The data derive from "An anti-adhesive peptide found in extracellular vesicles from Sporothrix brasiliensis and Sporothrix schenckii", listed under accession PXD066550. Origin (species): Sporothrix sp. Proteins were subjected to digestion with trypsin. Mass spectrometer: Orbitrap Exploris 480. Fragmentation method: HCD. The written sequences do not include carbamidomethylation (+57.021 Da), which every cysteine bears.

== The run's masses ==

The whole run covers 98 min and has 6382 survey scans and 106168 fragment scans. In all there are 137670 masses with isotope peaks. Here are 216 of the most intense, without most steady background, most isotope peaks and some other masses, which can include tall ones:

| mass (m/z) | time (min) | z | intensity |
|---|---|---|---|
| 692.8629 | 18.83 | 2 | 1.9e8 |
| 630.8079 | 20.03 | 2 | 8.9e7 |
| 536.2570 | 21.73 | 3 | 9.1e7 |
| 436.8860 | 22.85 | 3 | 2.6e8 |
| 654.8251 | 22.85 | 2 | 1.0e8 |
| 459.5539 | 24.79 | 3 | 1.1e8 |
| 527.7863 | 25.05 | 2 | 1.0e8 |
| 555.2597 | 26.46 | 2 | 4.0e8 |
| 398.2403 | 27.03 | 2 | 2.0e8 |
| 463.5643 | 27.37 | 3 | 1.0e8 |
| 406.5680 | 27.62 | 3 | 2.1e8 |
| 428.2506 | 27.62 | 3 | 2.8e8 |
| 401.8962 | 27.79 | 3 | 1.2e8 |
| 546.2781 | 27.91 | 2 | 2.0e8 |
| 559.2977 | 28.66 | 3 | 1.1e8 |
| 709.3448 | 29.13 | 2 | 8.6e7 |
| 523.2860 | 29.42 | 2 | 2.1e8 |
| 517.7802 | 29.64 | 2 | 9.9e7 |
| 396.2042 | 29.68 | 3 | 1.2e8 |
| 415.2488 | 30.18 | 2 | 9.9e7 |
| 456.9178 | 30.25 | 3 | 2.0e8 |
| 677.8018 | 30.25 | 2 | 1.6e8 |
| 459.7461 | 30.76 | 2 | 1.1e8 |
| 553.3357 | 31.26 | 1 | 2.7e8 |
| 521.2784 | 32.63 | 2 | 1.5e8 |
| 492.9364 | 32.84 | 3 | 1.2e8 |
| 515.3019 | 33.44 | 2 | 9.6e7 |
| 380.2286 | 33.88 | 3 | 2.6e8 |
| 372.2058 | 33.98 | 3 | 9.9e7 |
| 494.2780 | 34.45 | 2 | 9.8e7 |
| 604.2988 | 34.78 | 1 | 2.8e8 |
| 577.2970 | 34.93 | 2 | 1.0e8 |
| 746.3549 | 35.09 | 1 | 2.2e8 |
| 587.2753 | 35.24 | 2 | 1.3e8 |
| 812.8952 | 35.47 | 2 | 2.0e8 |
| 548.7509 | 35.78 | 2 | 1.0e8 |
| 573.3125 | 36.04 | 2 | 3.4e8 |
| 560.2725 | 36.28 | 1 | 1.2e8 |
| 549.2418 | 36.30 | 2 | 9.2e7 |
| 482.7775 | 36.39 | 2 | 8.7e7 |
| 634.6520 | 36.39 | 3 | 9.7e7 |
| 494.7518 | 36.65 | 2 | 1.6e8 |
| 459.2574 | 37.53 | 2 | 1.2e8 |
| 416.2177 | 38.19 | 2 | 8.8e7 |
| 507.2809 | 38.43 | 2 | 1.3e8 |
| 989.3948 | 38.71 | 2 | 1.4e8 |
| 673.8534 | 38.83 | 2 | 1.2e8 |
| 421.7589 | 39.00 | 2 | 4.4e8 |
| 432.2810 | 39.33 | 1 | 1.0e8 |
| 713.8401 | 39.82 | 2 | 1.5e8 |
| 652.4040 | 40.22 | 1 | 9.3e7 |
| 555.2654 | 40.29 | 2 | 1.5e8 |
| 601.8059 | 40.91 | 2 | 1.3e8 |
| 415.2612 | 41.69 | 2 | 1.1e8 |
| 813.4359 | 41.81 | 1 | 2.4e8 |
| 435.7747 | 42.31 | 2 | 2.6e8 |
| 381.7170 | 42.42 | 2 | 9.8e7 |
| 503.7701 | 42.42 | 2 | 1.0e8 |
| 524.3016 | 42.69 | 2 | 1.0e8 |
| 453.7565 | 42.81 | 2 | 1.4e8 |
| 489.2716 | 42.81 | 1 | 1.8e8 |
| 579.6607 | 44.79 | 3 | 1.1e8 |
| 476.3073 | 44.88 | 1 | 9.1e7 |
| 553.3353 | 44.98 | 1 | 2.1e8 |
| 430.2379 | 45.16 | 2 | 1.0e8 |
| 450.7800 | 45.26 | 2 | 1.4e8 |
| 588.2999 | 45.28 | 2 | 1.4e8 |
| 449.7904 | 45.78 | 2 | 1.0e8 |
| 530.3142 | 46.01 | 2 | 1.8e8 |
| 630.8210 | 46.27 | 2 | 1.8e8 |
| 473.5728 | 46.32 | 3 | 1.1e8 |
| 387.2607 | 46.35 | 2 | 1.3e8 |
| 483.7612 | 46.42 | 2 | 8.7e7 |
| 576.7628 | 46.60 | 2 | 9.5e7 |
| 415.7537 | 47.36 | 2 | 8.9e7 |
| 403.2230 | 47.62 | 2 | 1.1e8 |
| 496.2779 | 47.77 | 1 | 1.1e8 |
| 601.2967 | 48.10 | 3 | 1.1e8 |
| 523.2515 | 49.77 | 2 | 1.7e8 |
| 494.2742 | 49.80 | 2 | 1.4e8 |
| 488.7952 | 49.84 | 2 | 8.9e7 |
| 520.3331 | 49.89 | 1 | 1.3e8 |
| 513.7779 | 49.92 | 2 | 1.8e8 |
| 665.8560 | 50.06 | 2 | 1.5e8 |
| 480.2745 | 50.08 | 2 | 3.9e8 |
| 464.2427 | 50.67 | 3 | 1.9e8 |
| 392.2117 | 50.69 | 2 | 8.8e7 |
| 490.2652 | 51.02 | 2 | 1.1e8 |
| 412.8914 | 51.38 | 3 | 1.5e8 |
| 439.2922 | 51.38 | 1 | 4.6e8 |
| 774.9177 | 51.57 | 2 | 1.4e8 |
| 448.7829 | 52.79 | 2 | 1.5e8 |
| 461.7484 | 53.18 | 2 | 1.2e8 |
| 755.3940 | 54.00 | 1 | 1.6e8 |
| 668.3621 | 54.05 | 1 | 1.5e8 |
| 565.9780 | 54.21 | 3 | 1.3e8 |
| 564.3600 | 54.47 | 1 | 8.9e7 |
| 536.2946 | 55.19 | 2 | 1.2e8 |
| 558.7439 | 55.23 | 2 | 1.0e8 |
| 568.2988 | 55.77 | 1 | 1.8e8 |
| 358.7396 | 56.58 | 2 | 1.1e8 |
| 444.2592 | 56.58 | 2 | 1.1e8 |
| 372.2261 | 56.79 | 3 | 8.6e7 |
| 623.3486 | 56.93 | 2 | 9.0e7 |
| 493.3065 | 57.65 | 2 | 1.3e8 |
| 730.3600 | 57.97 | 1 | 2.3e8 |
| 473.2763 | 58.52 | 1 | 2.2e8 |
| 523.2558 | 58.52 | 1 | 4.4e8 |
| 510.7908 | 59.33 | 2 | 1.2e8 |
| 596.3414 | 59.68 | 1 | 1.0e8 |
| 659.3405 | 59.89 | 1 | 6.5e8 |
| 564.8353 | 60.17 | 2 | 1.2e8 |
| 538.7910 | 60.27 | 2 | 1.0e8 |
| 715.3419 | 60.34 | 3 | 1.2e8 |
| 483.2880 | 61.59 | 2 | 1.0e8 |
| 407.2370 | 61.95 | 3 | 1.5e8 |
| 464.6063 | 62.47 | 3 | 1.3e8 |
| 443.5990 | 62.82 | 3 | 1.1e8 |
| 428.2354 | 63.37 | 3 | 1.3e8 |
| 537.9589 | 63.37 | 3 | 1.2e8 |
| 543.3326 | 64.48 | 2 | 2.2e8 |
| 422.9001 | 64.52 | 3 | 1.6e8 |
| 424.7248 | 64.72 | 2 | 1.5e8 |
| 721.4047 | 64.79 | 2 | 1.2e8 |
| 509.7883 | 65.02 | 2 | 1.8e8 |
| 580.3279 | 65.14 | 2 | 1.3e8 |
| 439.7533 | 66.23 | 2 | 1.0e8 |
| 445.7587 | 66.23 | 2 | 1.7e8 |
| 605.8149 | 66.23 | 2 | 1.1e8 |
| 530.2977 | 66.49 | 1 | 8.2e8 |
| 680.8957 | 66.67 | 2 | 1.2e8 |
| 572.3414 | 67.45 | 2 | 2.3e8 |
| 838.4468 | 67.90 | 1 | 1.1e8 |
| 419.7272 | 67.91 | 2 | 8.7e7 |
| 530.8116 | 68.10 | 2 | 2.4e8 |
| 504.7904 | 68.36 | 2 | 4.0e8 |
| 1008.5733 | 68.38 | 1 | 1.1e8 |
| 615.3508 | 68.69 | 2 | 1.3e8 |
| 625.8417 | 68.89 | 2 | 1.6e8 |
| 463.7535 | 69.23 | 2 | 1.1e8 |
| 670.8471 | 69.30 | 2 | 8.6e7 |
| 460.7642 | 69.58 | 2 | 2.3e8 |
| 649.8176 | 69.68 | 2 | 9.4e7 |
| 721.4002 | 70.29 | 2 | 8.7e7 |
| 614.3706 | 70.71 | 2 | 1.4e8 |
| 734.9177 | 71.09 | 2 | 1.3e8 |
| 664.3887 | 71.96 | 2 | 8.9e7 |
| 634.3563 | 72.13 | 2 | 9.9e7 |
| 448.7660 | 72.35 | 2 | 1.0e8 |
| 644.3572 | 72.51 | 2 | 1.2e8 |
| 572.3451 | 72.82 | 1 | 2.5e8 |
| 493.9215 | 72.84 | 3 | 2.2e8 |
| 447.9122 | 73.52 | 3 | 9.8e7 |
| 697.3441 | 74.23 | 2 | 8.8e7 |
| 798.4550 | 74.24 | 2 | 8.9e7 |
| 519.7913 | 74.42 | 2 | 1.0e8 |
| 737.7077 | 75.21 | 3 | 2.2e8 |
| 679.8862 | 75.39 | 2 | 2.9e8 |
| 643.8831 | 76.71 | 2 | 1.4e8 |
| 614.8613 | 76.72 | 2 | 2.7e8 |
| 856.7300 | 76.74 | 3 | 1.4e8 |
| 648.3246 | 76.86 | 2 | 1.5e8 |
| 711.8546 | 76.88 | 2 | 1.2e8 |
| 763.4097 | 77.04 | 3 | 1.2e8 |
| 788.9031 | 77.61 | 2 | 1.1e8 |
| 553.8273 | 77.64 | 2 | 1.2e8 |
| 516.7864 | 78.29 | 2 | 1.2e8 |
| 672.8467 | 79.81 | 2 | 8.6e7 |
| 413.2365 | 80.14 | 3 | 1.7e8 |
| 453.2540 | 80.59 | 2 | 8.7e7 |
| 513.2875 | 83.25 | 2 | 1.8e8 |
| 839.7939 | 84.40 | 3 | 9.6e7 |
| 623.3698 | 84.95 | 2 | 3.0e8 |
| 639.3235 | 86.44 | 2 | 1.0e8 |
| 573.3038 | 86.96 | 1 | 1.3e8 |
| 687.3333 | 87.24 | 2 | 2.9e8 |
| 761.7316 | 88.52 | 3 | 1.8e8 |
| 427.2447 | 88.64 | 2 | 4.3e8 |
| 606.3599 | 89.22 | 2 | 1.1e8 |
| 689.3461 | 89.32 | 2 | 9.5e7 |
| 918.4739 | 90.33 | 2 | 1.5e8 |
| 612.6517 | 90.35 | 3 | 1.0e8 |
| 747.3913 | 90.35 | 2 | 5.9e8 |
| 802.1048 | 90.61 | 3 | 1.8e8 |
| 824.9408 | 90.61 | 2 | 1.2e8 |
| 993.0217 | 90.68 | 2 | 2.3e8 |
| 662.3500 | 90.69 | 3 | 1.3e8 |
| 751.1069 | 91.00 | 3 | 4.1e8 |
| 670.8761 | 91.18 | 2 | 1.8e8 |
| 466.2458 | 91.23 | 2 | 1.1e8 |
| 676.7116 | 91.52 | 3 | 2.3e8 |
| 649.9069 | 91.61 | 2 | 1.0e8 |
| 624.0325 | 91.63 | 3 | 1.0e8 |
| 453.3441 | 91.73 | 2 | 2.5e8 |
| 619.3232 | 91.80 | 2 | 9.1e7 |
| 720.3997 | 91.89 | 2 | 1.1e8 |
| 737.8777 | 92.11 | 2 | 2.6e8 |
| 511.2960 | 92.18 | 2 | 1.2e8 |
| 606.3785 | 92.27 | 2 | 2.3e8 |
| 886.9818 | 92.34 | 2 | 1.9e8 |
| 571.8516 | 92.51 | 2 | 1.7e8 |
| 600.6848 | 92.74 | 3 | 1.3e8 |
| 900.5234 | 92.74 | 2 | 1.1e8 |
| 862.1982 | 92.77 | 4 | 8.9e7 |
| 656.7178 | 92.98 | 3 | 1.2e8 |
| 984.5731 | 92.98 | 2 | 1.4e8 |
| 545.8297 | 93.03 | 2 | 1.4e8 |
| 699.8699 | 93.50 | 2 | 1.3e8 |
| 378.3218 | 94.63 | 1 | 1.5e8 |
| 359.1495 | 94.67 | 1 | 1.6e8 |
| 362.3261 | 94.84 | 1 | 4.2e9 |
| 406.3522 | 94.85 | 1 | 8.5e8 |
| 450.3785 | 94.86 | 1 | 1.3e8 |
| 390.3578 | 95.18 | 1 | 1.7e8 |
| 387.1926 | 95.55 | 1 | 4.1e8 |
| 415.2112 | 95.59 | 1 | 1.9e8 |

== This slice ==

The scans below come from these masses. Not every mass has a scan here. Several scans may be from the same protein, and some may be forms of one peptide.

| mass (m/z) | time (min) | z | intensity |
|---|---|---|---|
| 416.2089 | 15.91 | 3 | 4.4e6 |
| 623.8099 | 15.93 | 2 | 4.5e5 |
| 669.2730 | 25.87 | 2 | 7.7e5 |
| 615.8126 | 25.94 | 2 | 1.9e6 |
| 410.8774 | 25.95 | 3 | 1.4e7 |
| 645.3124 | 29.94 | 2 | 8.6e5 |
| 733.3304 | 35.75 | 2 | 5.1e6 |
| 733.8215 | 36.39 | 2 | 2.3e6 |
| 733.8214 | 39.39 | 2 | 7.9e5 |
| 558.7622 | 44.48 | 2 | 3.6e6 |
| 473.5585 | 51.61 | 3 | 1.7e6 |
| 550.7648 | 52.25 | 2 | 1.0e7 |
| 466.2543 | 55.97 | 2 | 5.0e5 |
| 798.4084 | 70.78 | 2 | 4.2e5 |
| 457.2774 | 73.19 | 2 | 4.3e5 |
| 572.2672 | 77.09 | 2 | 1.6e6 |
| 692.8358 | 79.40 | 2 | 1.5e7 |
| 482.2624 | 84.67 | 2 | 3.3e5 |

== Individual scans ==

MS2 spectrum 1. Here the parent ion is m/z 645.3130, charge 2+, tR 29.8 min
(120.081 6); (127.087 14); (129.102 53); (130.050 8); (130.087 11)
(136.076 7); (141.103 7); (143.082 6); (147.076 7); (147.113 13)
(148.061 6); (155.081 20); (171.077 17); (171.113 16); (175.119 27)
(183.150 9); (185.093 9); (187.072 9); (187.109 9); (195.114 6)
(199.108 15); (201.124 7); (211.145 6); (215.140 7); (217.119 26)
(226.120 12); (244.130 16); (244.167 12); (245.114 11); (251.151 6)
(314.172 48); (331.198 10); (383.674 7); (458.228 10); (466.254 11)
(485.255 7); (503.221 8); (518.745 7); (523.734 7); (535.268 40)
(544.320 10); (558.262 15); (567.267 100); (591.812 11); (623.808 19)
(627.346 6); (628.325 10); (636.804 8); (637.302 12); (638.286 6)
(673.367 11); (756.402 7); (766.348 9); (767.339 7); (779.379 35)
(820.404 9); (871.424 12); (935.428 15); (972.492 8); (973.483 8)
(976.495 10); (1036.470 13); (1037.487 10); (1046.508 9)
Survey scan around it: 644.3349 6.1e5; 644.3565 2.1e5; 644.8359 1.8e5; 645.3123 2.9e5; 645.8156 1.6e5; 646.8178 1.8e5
Peptide call: [Carbamyl]-LPTDM[Oxidation]ESGRPK
ID confidence: fairly confident
Also possible: none
From: Nuclear localization sequence binding protein (NSR1, A0ABP0C0G6, Sporothrix eucalyptigena)
Identified fragments: y10^2+ at 567.267, a1 at 129.102, y10-64^2+ at 535.268, y10-18^2+ at 558.262, y8 at 935.428, y9 at 1036.470, y1 at 147.113, precursor-17^2+ isotope at 637.302, y8-64 at 871.424, y2 at 244.167, y1-17 at 130.087, y6 at 673.367, y5 at 544.320, y7 at 820.404, precursor-17^2+ at 636.804, b9^2+ at 523.734, y7-64 at 756.402, y9^2+ at 518.745

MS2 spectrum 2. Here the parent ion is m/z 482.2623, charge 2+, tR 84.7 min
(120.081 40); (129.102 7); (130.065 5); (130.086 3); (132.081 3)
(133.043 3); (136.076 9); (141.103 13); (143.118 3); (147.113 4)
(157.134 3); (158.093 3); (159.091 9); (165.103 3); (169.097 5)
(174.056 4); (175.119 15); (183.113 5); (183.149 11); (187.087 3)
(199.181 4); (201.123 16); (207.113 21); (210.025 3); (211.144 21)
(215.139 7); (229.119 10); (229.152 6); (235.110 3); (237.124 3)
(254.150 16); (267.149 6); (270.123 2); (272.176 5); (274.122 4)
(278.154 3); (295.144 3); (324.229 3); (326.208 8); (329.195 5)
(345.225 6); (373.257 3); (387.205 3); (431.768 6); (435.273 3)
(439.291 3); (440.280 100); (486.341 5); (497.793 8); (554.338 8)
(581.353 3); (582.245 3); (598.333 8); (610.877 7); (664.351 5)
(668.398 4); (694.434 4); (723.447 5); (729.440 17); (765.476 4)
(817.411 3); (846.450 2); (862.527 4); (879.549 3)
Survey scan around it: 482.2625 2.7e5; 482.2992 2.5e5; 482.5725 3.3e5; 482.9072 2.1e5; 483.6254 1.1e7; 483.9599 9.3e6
Peptide call: LWMAALMK
ID confidence: tentative
Also possible: none
From: Polarized growth protein (SEUCBS140593_000666, A0ABP0ARS7, Sporothrix eucalyptigena), if the peptide is right
Identified fragments: W immonium at 159.091, y1-18 at 129.102, a2 at 272.176, y6 at 664.351, y1 at 147.113, b7 at 817.411, y2 at 278.154, y1-17 at 130.086

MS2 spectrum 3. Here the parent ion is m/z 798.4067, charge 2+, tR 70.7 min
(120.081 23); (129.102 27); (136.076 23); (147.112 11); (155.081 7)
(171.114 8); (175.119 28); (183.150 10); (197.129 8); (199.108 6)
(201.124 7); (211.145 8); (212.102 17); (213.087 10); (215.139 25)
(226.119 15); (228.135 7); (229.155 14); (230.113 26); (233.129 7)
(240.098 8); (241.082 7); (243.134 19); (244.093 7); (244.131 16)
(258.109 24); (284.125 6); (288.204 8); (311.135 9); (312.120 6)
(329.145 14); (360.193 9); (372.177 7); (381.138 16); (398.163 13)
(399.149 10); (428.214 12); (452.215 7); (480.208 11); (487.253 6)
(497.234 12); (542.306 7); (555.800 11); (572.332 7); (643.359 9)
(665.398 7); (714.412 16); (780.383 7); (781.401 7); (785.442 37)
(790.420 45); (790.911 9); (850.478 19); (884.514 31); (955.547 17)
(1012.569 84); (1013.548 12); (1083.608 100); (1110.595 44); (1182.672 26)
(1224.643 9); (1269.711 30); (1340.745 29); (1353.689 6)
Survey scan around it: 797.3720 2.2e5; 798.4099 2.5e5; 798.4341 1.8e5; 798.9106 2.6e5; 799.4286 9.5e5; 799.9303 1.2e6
Peptide call: LEENPYGQLTYIR
ID confidence: confident
Also possible: none
From: Elongation factor G, mitochondrial (MEF1, A0ABP0AR45, Sporothrix eucalyptigena)
Identified fragments: y9 at 1110.595, y1 at 175.119, a2 at 215.139, Y immonium at 136.076, y7 at 850.478, b2 at 243.134, y8 at 1013.548, y9^2+ at 555.800, y10 at 1224.643, y2 at 288.204, y5 at 665.398, b3 at 372.177, y11 at 1353.689

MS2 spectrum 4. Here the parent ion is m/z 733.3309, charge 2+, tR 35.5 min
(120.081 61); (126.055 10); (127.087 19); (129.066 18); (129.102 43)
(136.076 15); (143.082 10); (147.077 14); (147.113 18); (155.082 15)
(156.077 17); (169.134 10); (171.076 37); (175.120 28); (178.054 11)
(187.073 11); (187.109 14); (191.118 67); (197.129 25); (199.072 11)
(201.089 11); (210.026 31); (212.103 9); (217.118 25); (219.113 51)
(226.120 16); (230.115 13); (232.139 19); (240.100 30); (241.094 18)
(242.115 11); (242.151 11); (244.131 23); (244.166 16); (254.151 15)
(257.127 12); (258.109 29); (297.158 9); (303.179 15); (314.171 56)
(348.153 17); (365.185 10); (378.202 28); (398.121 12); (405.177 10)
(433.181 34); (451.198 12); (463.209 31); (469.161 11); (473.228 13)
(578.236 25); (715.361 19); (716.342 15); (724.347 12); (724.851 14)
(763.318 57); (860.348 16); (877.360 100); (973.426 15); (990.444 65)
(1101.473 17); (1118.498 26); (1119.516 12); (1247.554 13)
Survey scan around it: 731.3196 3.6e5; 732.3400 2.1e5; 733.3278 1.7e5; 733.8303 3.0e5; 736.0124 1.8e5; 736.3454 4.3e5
Peptide call: AFEQLNGQDCAGR
ID confidence: confident
Also possible: none
From: Nuclear localization sequence binding protein (NSR1, A0ABP0C0G6, Sporothrix eucalyptigena)
Identified fragments: y8 at 877.360, a2 at 191.118, y9 at 990.444, F immonium at 120.081, y7 at 763.318, b2 at 219.113, y4 at 463.209, internal-EQ-18 at 240.100, internal-EQ at 258.109, y1 at 175.120, y10 at 1118.498, y5 at 578.236, y2 at 232.139, internal-AG at 129.066, y10-17 at 1101.473, b3 at 348.153, y9-17 at 973.426, y3 at 303.179, internal-EQ-28 at 230.115, y11 at 1247.554, internal-QL at 242.151, internal-FEQ at 405.177

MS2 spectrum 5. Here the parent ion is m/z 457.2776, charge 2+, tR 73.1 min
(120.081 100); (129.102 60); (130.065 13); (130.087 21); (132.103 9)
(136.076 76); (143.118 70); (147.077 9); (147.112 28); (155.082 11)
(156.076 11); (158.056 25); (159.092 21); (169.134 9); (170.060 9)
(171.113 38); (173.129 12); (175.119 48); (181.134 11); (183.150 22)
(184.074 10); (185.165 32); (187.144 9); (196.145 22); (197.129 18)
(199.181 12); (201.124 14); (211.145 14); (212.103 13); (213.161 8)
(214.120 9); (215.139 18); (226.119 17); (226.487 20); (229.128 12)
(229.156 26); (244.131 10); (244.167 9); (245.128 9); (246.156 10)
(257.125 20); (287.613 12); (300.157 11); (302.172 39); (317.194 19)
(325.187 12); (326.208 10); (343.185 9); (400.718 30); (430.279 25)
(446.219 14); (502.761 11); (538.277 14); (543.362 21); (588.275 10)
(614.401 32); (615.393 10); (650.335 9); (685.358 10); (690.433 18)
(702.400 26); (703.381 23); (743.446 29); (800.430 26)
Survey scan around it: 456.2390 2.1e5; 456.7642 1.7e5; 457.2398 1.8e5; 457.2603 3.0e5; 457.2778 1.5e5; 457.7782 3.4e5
Peptide call: GLEALLAAR
ID confidence: confident
Also possible: none
From: Suppressor of tub2 mutation (STU1, A0ABP0AJS3, Sporothrix eucalyptigena)
Identified fragments: a2 at 143.118, y1 at 175.119, b2 at 171.113, y6 at 614.401, y7 at 743.446, y4 at 430.279, y5 at 543.362, y3 at 317.194, y2-17 at 229.128, b3 at 300.157, y2 at 246.156

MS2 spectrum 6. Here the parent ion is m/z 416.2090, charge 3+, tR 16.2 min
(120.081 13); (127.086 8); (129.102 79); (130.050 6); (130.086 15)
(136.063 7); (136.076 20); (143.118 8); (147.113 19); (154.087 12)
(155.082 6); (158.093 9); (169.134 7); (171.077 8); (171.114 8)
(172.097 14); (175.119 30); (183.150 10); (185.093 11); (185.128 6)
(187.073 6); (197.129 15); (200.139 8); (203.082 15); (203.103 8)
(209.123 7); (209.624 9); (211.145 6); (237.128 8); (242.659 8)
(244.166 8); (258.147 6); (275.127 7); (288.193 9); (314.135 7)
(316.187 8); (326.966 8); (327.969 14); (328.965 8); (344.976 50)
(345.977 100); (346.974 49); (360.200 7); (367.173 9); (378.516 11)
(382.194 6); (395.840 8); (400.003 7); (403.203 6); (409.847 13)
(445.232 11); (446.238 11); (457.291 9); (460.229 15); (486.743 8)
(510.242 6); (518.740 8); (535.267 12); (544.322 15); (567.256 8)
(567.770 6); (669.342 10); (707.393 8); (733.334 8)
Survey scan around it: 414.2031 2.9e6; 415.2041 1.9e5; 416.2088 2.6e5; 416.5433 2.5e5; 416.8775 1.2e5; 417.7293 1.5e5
Relative to scan 1, this peptide measures about 43.01 Da lighter. Shared peaks include that scan's y1, y2, y5 and y9^2+.
Peptide call: LPTDM[Oxidation]ESGRPK
ID confidence: fairly confident
Also possible: none
From: Nuclear localization sequence binding protein (NSR1, A0ABP0C0G6, Sporothrix eucalyptigena)
Identified fragments: y1-18 at 129.102, y1 at 147.113, y1-17 at 130.086, y5 at 544.322, y10^3+ at 378.516, a2 at 183.150, y4 at 457.291, y9^2+ at 518.740, y2 at 244.166, y9-64^2+ at 486.743, b2 at 211.145

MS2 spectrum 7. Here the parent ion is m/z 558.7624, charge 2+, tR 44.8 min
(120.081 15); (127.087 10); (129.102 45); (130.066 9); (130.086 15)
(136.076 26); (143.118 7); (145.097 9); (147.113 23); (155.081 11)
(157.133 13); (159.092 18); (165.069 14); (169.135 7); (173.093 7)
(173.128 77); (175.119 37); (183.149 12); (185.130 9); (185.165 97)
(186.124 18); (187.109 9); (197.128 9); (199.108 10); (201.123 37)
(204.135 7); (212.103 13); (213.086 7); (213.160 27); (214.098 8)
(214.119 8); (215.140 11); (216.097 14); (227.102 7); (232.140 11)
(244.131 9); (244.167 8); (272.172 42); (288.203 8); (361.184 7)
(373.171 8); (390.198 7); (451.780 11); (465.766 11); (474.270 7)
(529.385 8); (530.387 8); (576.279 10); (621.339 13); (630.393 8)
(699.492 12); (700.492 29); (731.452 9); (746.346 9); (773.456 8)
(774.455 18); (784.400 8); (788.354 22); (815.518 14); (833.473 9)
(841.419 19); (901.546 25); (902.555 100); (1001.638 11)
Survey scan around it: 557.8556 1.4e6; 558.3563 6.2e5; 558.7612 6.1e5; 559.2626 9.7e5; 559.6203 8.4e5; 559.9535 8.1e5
Peptide call: M[Oxidation]QGYFIEGR
ID confidence: fairly confident
Also possible: none
From: Nuclear localization sequence binding protein (NSR1, A0ABP0C0G6, Sporothrix eucalyptigena)
Identified fragments: y1 at 175.119, Y immonium at 136.076, y7 at 841.419, F immonium at 120.081, b2-64 at 212.103, y5 at 621.339, y2 at 232.140, y6 at 784.400, y4 at 474.270, y3 at 361.184

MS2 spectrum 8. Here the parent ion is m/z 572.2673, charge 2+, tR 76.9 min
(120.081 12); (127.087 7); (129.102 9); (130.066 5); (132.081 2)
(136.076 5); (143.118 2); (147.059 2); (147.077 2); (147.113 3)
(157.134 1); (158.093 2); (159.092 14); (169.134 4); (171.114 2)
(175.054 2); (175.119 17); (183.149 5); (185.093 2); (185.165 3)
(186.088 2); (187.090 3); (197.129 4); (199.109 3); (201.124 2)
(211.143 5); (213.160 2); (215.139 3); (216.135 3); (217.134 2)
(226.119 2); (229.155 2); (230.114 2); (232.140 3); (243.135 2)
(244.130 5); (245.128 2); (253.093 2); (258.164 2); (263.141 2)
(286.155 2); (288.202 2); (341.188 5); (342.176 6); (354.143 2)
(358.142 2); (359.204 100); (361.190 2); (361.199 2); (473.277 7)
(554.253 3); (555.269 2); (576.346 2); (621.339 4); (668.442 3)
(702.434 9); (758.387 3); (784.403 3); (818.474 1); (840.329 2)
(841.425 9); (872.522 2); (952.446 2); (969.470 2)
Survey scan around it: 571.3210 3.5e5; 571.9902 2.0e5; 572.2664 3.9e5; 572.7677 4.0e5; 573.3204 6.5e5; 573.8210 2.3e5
Compared with scan 7, the neutral mass is about 27.01 Da heavier. The peaks in common include that scan's y1, y2, y3, y5, y6 and y7.
Peptide call: [Carbamyl]-MQGYFIEGR
ID confidence: fairly confident
Also possible: none
From: Nuclear localization sequence binding protein (NSR1, A0ABP0C0G6, Sporothrix eucalyptigena)
Identified fragments: y1 at 175.119, F immonium at 120.081, y7 at 841.425, Y immonium at 136.076, y5 at 621.339, y2 at 232.140, y6 at 784.403, b1 at 175.054, y3 at 361.190, y8 at 969.470, y8-17 at 952.446, a1 at 147.059, y1-17 at 158.093

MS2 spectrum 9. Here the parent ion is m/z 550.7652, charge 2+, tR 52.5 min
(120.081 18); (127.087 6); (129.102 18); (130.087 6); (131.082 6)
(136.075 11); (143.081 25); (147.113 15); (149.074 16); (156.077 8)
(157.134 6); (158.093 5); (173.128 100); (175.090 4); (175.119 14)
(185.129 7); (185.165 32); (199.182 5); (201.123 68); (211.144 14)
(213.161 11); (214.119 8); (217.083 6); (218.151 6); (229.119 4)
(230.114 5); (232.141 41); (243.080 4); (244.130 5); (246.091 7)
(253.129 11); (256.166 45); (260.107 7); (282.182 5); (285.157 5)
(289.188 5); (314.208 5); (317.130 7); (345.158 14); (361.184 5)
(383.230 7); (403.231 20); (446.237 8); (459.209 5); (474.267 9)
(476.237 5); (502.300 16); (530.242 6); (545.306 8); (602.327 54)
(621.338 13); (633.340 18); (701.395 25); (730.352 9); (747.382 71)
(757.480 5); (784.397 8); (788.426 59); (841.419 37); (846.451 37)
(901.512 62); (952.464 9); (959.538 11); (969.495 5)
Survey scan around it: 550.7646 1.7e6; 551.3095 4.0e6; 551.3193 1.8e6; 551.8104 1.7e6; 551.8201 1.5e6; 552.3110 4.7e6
Relative to scan 7, the neutral mass is about 15.99 Da lighter. Recurring here: scan 7's y1, y2, y3, y4, y5, y6 and y7.
Peptide call: MQGYFIEGR
ID confidence: confident
Also possible: none
From: Nuclear localization sequence binding protein (NSR1, A0ABP0C0G6, Sporothrix eucalyptigena)
Identified fragments: y2 at 232.141, y7 at 841.419, F immonium at 120.081, y1 at 175.119, y5 at 621.338, Y immonium at 136.075, y4 at 474.267, y8-17 at 952.464, y6 at 784.397, b3 at 317.130, b2 at 260.107, y1-17 at 158.093, y8-18^2+ at 476.237, y3 at 361.184, y8 at 969.495, b2-17 at 243.080

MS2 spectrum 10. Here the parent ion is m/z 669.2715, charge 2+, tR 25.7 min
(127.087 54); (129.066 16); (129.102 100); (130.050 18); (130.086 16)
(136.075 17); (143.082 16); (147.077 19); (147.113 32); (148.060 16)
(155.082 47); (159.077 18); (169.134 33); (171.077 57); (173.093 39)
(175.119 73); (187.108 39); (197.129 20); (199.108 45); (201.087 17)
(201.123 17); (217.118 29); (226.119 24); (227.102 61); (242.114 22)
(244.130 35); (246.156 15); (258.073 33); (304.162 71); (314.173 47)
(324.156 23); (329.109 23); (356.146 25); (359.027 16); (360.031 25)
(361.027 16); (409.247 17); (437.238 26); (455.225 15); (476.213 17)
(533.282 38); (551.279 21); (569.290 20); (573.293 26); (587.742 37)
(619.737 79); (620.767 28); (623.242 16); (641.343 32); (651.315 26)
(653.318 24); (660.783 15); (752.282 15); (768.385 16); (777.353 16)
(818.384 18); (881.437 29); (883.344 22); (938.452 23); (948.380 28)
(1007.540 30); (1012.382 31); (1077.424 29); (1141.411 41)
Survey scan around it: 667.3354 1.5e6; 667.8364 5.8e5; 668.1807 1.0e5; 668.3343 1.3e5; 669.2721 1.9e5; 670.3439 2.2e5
Peptide call: VPEEMEM[Oxidation]GDER
ID confidence: confident
Also possible: none
From: GDP-mannose transporter (SEUCBS140593_001772, A0ABP0B139, Sporothrix eucalyptigena)
Identified fragments: y10^2+ at 619.737, y1 at 175.119, y2 at 304.162, y9 at 1141.411, y10-64^2+ at 587.742, a2 at 169.134, y8 at 1012.382, y9-64 at 1077.424, y8-64 at 948.380, internal-PEE at 356.146, y7 at 883.344, b2 at 197.129, y4 at 476.213, y5 at 623.242, y6 at 752.282

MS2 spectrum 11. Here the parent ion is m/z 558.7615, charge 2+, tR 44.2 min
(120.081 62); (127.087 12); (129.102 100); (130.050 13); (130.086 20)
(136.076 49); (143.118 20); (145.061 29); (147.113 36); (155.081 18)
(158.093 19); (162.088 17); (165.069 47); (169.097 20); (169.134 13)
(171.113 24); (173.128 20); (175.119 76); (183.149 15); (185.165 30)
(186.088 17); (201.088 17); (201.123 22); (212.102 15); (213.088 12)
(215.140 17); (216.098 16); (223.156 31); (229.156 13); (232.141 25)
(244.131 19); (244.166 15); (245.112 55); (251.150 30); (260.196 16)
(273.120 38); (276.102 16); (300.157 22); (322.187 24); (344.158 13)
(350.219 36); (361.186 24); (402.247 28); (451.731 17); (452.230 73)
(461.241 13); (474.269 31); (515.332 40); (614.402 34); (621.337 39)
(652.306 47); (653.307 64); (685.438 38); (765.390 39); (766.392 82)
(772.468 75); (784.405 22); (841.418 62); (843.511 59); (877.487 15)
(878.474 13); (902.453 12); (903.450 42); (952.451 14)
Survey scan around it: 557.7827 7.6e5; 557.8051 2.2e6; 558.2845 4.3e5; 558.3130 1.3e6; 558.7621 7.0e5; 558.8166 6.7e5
The same precursor as scan 7. Shared peaks include that scan's y1, y2, y3, y4, y5, y6 and y7.
Peptide call: M[Oxidation]QGYFIEGR
ID confidence: confident
Also possible: none
From: Nuclear localization sequence binding protein (NSR1, A0ABP0C0G6, Sporothrix eucalyptigena)
Identified fragments: y6-18 at 766.392, y1 at 175.119, F immonium at 120.081, y7 at 841.418, Y immonium at 136.076, y5 at 621.337, y4 at 474.269, y2 at 232.141, y3 at 361.186, y6 at 784.405, internal-IEG at 300.157, y1-17 at 158.093, b2 at 276.102, b2-64 at 212.102, y8-17 at 952.451, y3-17 at 344.158

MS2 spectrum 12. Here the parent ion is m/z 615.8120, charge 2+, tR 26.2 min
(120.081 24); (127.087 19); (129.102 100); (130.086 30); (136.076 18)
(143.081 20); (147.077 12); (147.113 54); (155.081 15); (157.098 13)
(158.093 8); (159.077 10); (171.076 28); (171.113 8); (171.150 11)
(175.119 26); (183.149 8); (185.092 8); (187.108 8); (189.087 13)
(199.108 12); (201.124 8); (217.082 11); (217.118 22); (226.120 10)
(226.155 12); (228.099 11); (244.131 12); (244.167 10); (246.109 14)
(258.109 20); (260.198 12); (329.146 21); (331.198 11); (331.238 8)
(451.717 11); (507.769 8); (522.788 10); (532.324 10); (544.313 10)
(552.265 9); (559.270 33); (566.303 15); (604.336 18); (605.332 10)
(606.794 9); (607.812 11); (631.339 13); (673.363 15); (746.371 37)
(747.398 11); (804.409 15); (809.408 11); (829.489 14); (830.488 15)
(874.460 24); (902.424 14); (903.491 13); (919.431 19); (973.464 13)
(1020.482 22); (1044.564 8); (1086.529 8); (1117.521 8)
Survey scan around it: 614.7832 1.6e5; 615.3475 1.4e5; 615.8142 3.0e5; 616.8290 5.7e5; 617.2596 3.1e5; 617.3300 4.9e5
Against scan 6, the neutral mass is about 16.00 Da lighter. Recurring here: that scan's y1, y2 and y5.
Peptide call: LPTDMESGRPK
ID confidence: confident
Also possible: none
From: Nuclear localization sequence binding protein (NSR1, A0ABP0C0G6, Sporothrix eucalyptigena)
Identified fragments: y1-18 at 129.102, y1 at 147.113, y10^2+ at 559.270, y1-17 at 130.086, y9 at 1020.482, y8 at 919.431, y6 at 673.363, y7 at 804.409, y2-18 at 226.155, y5 at 544.313, y2 at 244.167, precursor-18^2+ at 606.794, a2 at 183.149, y10 at 1117.521

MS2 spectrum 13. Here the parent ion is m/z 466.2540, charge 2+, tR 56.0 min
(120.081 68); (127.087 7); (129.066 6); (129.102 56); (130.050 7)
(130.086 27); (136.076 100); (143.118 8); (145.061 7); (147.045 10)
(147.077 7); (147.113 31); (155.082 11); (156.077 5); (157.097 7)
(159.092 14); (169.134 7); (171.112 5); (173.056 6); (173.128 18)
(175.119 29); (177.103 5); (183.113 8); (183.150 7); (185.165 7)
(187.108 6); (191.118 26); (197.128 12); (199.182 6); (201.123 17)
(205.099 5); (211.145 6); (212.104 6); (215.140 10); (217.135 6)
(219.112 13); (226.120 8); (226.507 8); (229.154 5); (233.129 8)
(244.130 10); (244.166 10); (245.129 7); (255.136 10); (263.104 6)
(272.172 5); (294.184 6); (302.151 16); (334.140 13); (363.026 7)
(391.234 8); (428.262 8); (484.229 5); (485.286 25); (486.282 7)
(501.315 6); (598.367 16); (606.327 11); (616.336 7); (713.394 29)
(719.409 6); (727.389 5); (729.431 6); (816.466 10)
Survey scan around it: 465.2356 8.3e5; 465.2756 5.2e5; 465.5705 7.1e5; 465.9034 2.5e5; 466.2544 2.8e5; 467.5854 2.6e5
Peptide call: AFDLGPVGR
ID confidence: fairly confident
Also possible: none
From: Polarized growth protein (SEUCBS140593_000666, A0ABP0ARS7, Sporothrix eucalyptigena)
Identified fragments: F immonium at 120.081, y7 at 713.394, y1 at 175.119, a2 at 191.118, y5 at 485.286, y6 at 598.367, b2 at 219.112, b3 at 334.140, y4 at 428.262

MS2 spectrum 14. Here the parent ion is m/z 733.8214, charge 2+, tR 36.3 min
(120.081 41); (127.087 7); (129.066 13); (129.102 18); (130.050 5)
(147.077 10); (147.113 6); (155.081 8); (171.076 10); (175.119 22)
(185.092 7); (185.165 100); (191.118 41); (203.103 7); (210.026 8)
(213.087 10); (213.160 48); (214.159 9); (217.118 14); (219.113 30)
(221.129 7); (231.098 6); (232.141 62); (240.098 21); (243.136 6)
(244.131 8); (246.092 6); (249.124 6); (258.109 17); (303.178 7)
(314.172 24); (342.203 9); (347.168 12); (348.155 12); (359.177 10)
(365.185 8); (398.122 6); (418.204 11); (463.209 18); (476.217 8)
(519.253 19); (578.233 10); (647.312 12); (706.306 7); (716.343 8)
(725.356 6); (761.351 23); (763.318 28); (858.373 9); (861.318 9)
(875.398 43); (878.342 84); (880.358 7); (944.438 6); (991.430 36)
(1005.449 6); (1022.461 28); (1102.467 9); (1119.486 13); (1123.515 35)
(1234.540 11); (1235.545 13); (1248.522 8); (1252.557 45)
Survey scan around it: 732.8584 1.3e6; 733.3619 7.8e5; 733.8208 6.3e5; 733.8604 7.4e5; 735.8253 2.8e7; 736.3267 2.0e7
Against scan 4, the neutral mass is about 0.98 Da heavier. The peaks in common include that scan's b2, b3, y1, y2, y3, y4, y5 and y7. Moved by the same mass: that scan's y8 to 878.342, y9 to 991.430, y10 to 1119.486, y11 to 1248.522.
Peptide call: AFEQLN[Deamidated]GQDCAGR
ID confidence: confident
Also possible: none
From: Nuclear localization sequence binding protein (NSR1, A0ABP0C0G6, Sporothrix eucalyptigena)
Identified fragments: y8 at 878.342, y2 at 232.141, a2 at 191.118, F immonium at 120.081, y9 at 991.430, b2 at 219.113, y7 at 763.318, b7 at 761.351, y1 at 175.119, internal-EQ-18 at 240.098, y4 at 463.209, internal-EQ at 258.109, y10 at 1119.486, internal-AG at 129.066, b3 at 348.155, y5 at 578.233, y10-17 at 1102.467, y8-17 at 861.318, b4 at 476.217, y11 at 1248.522, y3 at 303.178, y6 at 706.306

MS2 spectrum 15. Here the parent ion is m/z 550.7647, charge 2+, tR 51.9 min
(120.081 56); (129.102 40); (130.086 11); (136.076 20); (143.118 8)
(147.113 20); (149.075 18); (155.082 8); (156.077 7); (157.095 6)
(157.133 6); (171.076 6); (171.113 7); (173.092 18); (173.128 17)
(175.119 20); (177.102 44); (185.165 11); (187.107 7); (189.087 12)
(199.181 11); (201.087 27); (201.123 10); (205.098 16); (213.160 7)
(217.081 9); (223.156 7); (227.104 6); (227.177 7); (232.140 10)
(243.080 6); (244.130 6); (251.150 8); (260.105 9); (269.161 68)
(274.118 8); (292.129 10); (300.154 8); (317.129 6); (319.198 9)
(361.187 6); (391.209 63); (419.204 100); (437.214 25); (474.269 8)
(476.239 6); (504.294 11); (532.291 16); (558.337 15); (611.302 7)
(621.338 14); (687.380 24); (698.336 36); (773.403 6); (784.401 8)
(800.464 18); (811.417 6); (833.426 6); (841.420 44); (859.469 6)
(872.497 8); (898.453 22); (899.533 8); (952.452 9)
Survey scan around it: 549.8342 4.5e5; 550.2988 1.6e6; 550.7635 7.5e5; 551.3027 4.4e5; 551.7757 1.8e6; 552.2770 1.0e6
Same precursor as scan 9. Shared peaks include that scan's b3, y1, y2, y3, y4, y5, y6 and y7.
Peptide call: MQGYFIEGR
ID confidence: confident
Also possible: none
From: Nuclear localization sequence binding protein (NSR1, A0ABP0C0G6, Sporothrix eucalyptigena)
Identified fragments: F immonium at 120.081, y7 at 841.420, y1 at 175.119, Y immonium at 136.076, y5 at 621.338, y2 at 232.140, b2 at 260.105, y8-17 at 952.452, internal-IEG at 300.154, y4 at 474.269, y6 at 784.401, y3 at 361.187, y8-18^2+ at 476.239, b2-17 at 243.080, b3 at 317.129

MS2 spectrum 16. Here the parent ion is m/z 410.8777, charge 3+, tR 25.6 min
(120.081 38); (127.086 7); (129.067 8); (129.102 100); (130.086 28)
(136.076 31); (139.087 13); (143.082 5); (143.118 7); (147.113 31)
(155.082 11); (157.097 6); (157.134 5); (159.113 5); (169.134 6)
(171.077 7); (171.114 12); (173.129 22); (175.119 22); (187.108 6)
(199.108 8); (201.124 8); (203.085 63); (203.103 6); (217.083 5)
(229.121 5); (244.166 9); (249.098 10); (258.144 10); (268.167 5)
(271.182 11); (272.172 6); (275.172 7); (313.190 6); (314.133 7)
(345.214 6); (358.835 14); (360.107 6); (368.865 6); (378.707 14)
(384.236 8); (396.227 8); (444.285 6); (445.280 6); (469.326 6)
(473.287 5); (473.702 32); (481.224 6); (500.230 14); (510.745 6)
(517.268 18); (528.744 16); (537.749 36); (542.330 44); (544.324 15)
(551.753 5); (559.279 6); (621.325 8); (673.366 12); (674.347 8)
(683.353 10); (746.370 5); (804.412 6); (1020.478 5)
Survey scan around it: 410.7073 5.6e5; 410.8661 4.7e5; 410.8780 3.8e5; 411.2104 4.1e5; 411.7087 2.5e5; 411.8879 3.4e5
Same neutral mass as scan 12, at another charge. The peaks in common include that scan's y1, y2, y5, y6, y7, y9 and y10^2+.
Peptide call: LPTDMESGRPK
ID confidence: fairly confident
Also possible: none
From: Nuclear localization sequence binding protein (NSR1, A0ABP0C0G6, Sporothrix eucalyptigena)
Identified fragments: y1-18 at 129.102, y1 at 147.113, y1-17 at 130.086, y5 at 544.324, y6 at 673.366, y2 at 244.166, y9^2+ at 510.745, y10^2+ at 559.279, y7 at 804.412, y9 at 1020.478

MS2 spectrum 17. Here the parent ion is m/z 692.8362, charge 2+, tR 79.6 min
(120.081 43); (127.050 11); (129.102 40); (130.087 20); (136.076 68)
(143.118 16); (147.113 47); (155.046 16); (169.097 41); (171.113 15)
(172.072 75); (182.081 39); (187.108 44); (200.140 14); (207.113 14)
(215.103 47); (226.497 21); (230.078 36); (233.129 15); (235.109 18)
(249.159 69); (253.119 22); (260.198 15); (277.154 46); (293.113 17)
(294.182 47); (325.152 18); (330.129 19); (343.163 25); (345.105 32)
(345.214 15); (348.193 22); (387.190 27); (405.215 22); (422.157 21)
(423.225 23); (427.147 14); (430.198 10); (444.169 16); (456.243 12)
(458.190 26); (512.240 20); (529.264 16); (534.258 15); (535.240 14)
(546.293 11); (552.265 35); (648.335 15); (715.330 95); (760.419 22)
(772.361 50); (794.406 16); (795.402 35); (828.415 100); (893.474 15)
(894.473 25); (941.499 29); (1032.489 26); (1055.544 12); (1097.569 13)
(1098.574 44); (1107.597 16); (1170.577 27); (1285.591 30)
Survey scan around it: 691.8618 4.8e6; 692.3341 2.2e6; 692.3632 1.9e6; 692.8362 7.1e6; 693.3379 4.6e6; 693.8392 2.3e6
Peptide call: VDDNLLYEEFK
ID confidence: confident
Also possible: none
From: Nuclear localization sequence binding protein (NSR1, A0ABP0C0G6, Sporothrix eucalyptigena)
Identified fragments: y6 at 828.415, y5 at 715.330, Y immonium at 136.076, y1 at 147.113, b2 at 215.103, y2 at 294.182, y2-17 at 277.154, a2 at 187.108, F immonium at 120.081, y1-18 at 129.102, internal-DN at 230.078, y4 at 552.265, internal-DDN at 345.105, y10 at 1285.591, y7 at 941.499, y9 at 1170.577, internal-DDNL at 458.190, internal-DNL at 343.163, y3 at 423.225, y3-18 at 405.215, internal-YEE at 422.157, y1-17 at 130.087, b3 at 330.129, internal-YE at 293.113, b4 at 444.169, y4-18 at 534.258, y4-17 at 535.240, b4-17 at 427.147, y8 at 1055.544, internal-DNLL at 456.243

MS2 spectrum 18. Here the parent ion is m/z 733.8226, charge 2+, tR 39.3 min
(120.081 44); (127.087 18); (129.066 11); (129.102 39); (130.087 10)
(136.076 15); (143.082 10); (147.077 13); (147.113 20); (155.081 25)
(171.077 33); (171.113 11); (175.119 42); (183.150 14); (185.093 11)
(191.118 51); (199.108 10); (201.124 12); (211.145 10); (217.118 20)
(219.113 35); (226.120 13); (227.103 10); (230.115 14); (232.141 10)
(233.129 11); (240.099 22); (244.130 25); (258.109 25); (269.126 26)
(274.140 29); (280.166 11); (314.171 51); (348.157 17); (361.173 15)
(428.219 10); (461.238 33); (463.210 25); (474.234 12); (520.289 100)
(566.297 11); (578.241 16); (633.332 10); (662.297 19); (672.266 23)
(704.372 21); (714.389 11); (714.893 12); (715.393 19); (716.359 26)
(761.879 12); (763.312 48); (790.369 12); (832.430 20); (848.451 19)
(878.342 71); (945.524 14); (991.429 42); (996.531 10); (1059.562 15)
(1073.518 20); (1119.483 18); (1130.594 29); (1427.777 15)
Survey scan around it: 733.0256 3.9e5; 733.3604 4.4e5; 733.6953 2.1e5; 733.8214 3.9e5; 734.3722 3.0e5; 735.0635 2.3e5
The same precursor as scan 14, but 3 min later. The peaks in common include that scan's y1, y2, y4, y5, y7, y8, y9 and y10.
Peptide call: AFEQLN[Deamidated]GQDCAGR
ID confidence: confident
Also possible: none
From: Nuclear localization sequence binding protein (NSR1, A0ABP0C0G6, Sporothrix eucalyptigena)
Identified fragments: y8 at 878.342, a2 at 191.118, y7 at 763.312, F immonium at 120.081, y9 at 991.429, y1 at 175.119, b2 at 219.113, y4 at 463.210, y10 at 1119.483, b3 at 348.157, y5 at 578.241, y2 at 232.141

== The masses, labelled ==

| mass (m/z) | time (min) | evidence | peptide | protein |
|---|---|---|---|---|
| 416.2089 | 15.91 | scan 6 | LPTDM[Oxidation]ESGRPK | NSR1 |
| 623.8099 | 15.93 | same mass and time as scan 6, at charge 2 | LPTDM[Oxidation]ESGRPK | NSR1 |
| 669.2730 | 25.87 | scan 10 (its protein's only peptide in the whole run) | VPEEMEM[Oxidation]GDER | GDP-mannose transporter (A0ABP0B139) (rests on one peptide) |
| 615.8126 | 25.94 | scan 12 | LPTDMESGRPK | NSR1 |
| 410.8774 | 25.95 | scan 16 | LPTDMESGRPK | NSR1 |
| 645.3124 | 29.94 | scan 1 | [Carbamyl]-LPTDM[Oxidation]ESGRPK | NSR1 |
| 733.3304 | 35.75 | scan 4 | AFEQLNGQDCAGR | NSR1 |
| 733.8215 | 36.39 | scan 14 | AFEQLN[Deamidated]GQDCAGR | NSR1 |
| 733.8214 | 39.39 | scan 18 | AFEQLN[Deamidated]GQDCAGR | NSR1 |
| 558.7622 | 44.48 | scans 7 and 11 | M[Oxidation]QGYFIEGR | NSR1 |
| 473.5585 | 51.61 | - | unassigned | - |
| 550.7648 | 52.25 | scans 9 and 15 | MQGYFIEGR | NSR1 |
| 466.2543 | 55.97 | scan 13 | AFDLGPVGR | Polarized growth protein (A0ABP0ARS7) |
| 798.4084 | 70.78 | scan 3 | LEENPYGQLTYIR | MEF1 |
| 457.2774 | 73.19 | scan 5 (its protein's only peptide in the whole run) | GLEALLAAR | STU1 (rests on one peptide) |
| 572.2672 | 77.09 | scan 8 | [Carbamyl]-MQGYFIEGR | NSR1 |
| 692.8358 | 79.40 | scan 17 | VDDNLLYEEFK | NSR1 |
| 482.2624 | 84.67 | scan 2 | LWMAALMK (uncertain) | Polarized growth protein (A0ABP0ARS7), if the peptide is right |

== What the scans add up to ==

- Scans 1, 4, 6, 7, 8, 9, 11, 12, 14, 15, 16, 17 and 18: 4 peptides of Nuclear localization sequence binding protein (NSR1, A0ABP0C0G6, Sporothrix eucalyptigena). These scans cover residues 224-234, 274-282, 348-358 and 374-386 of its 456 residues.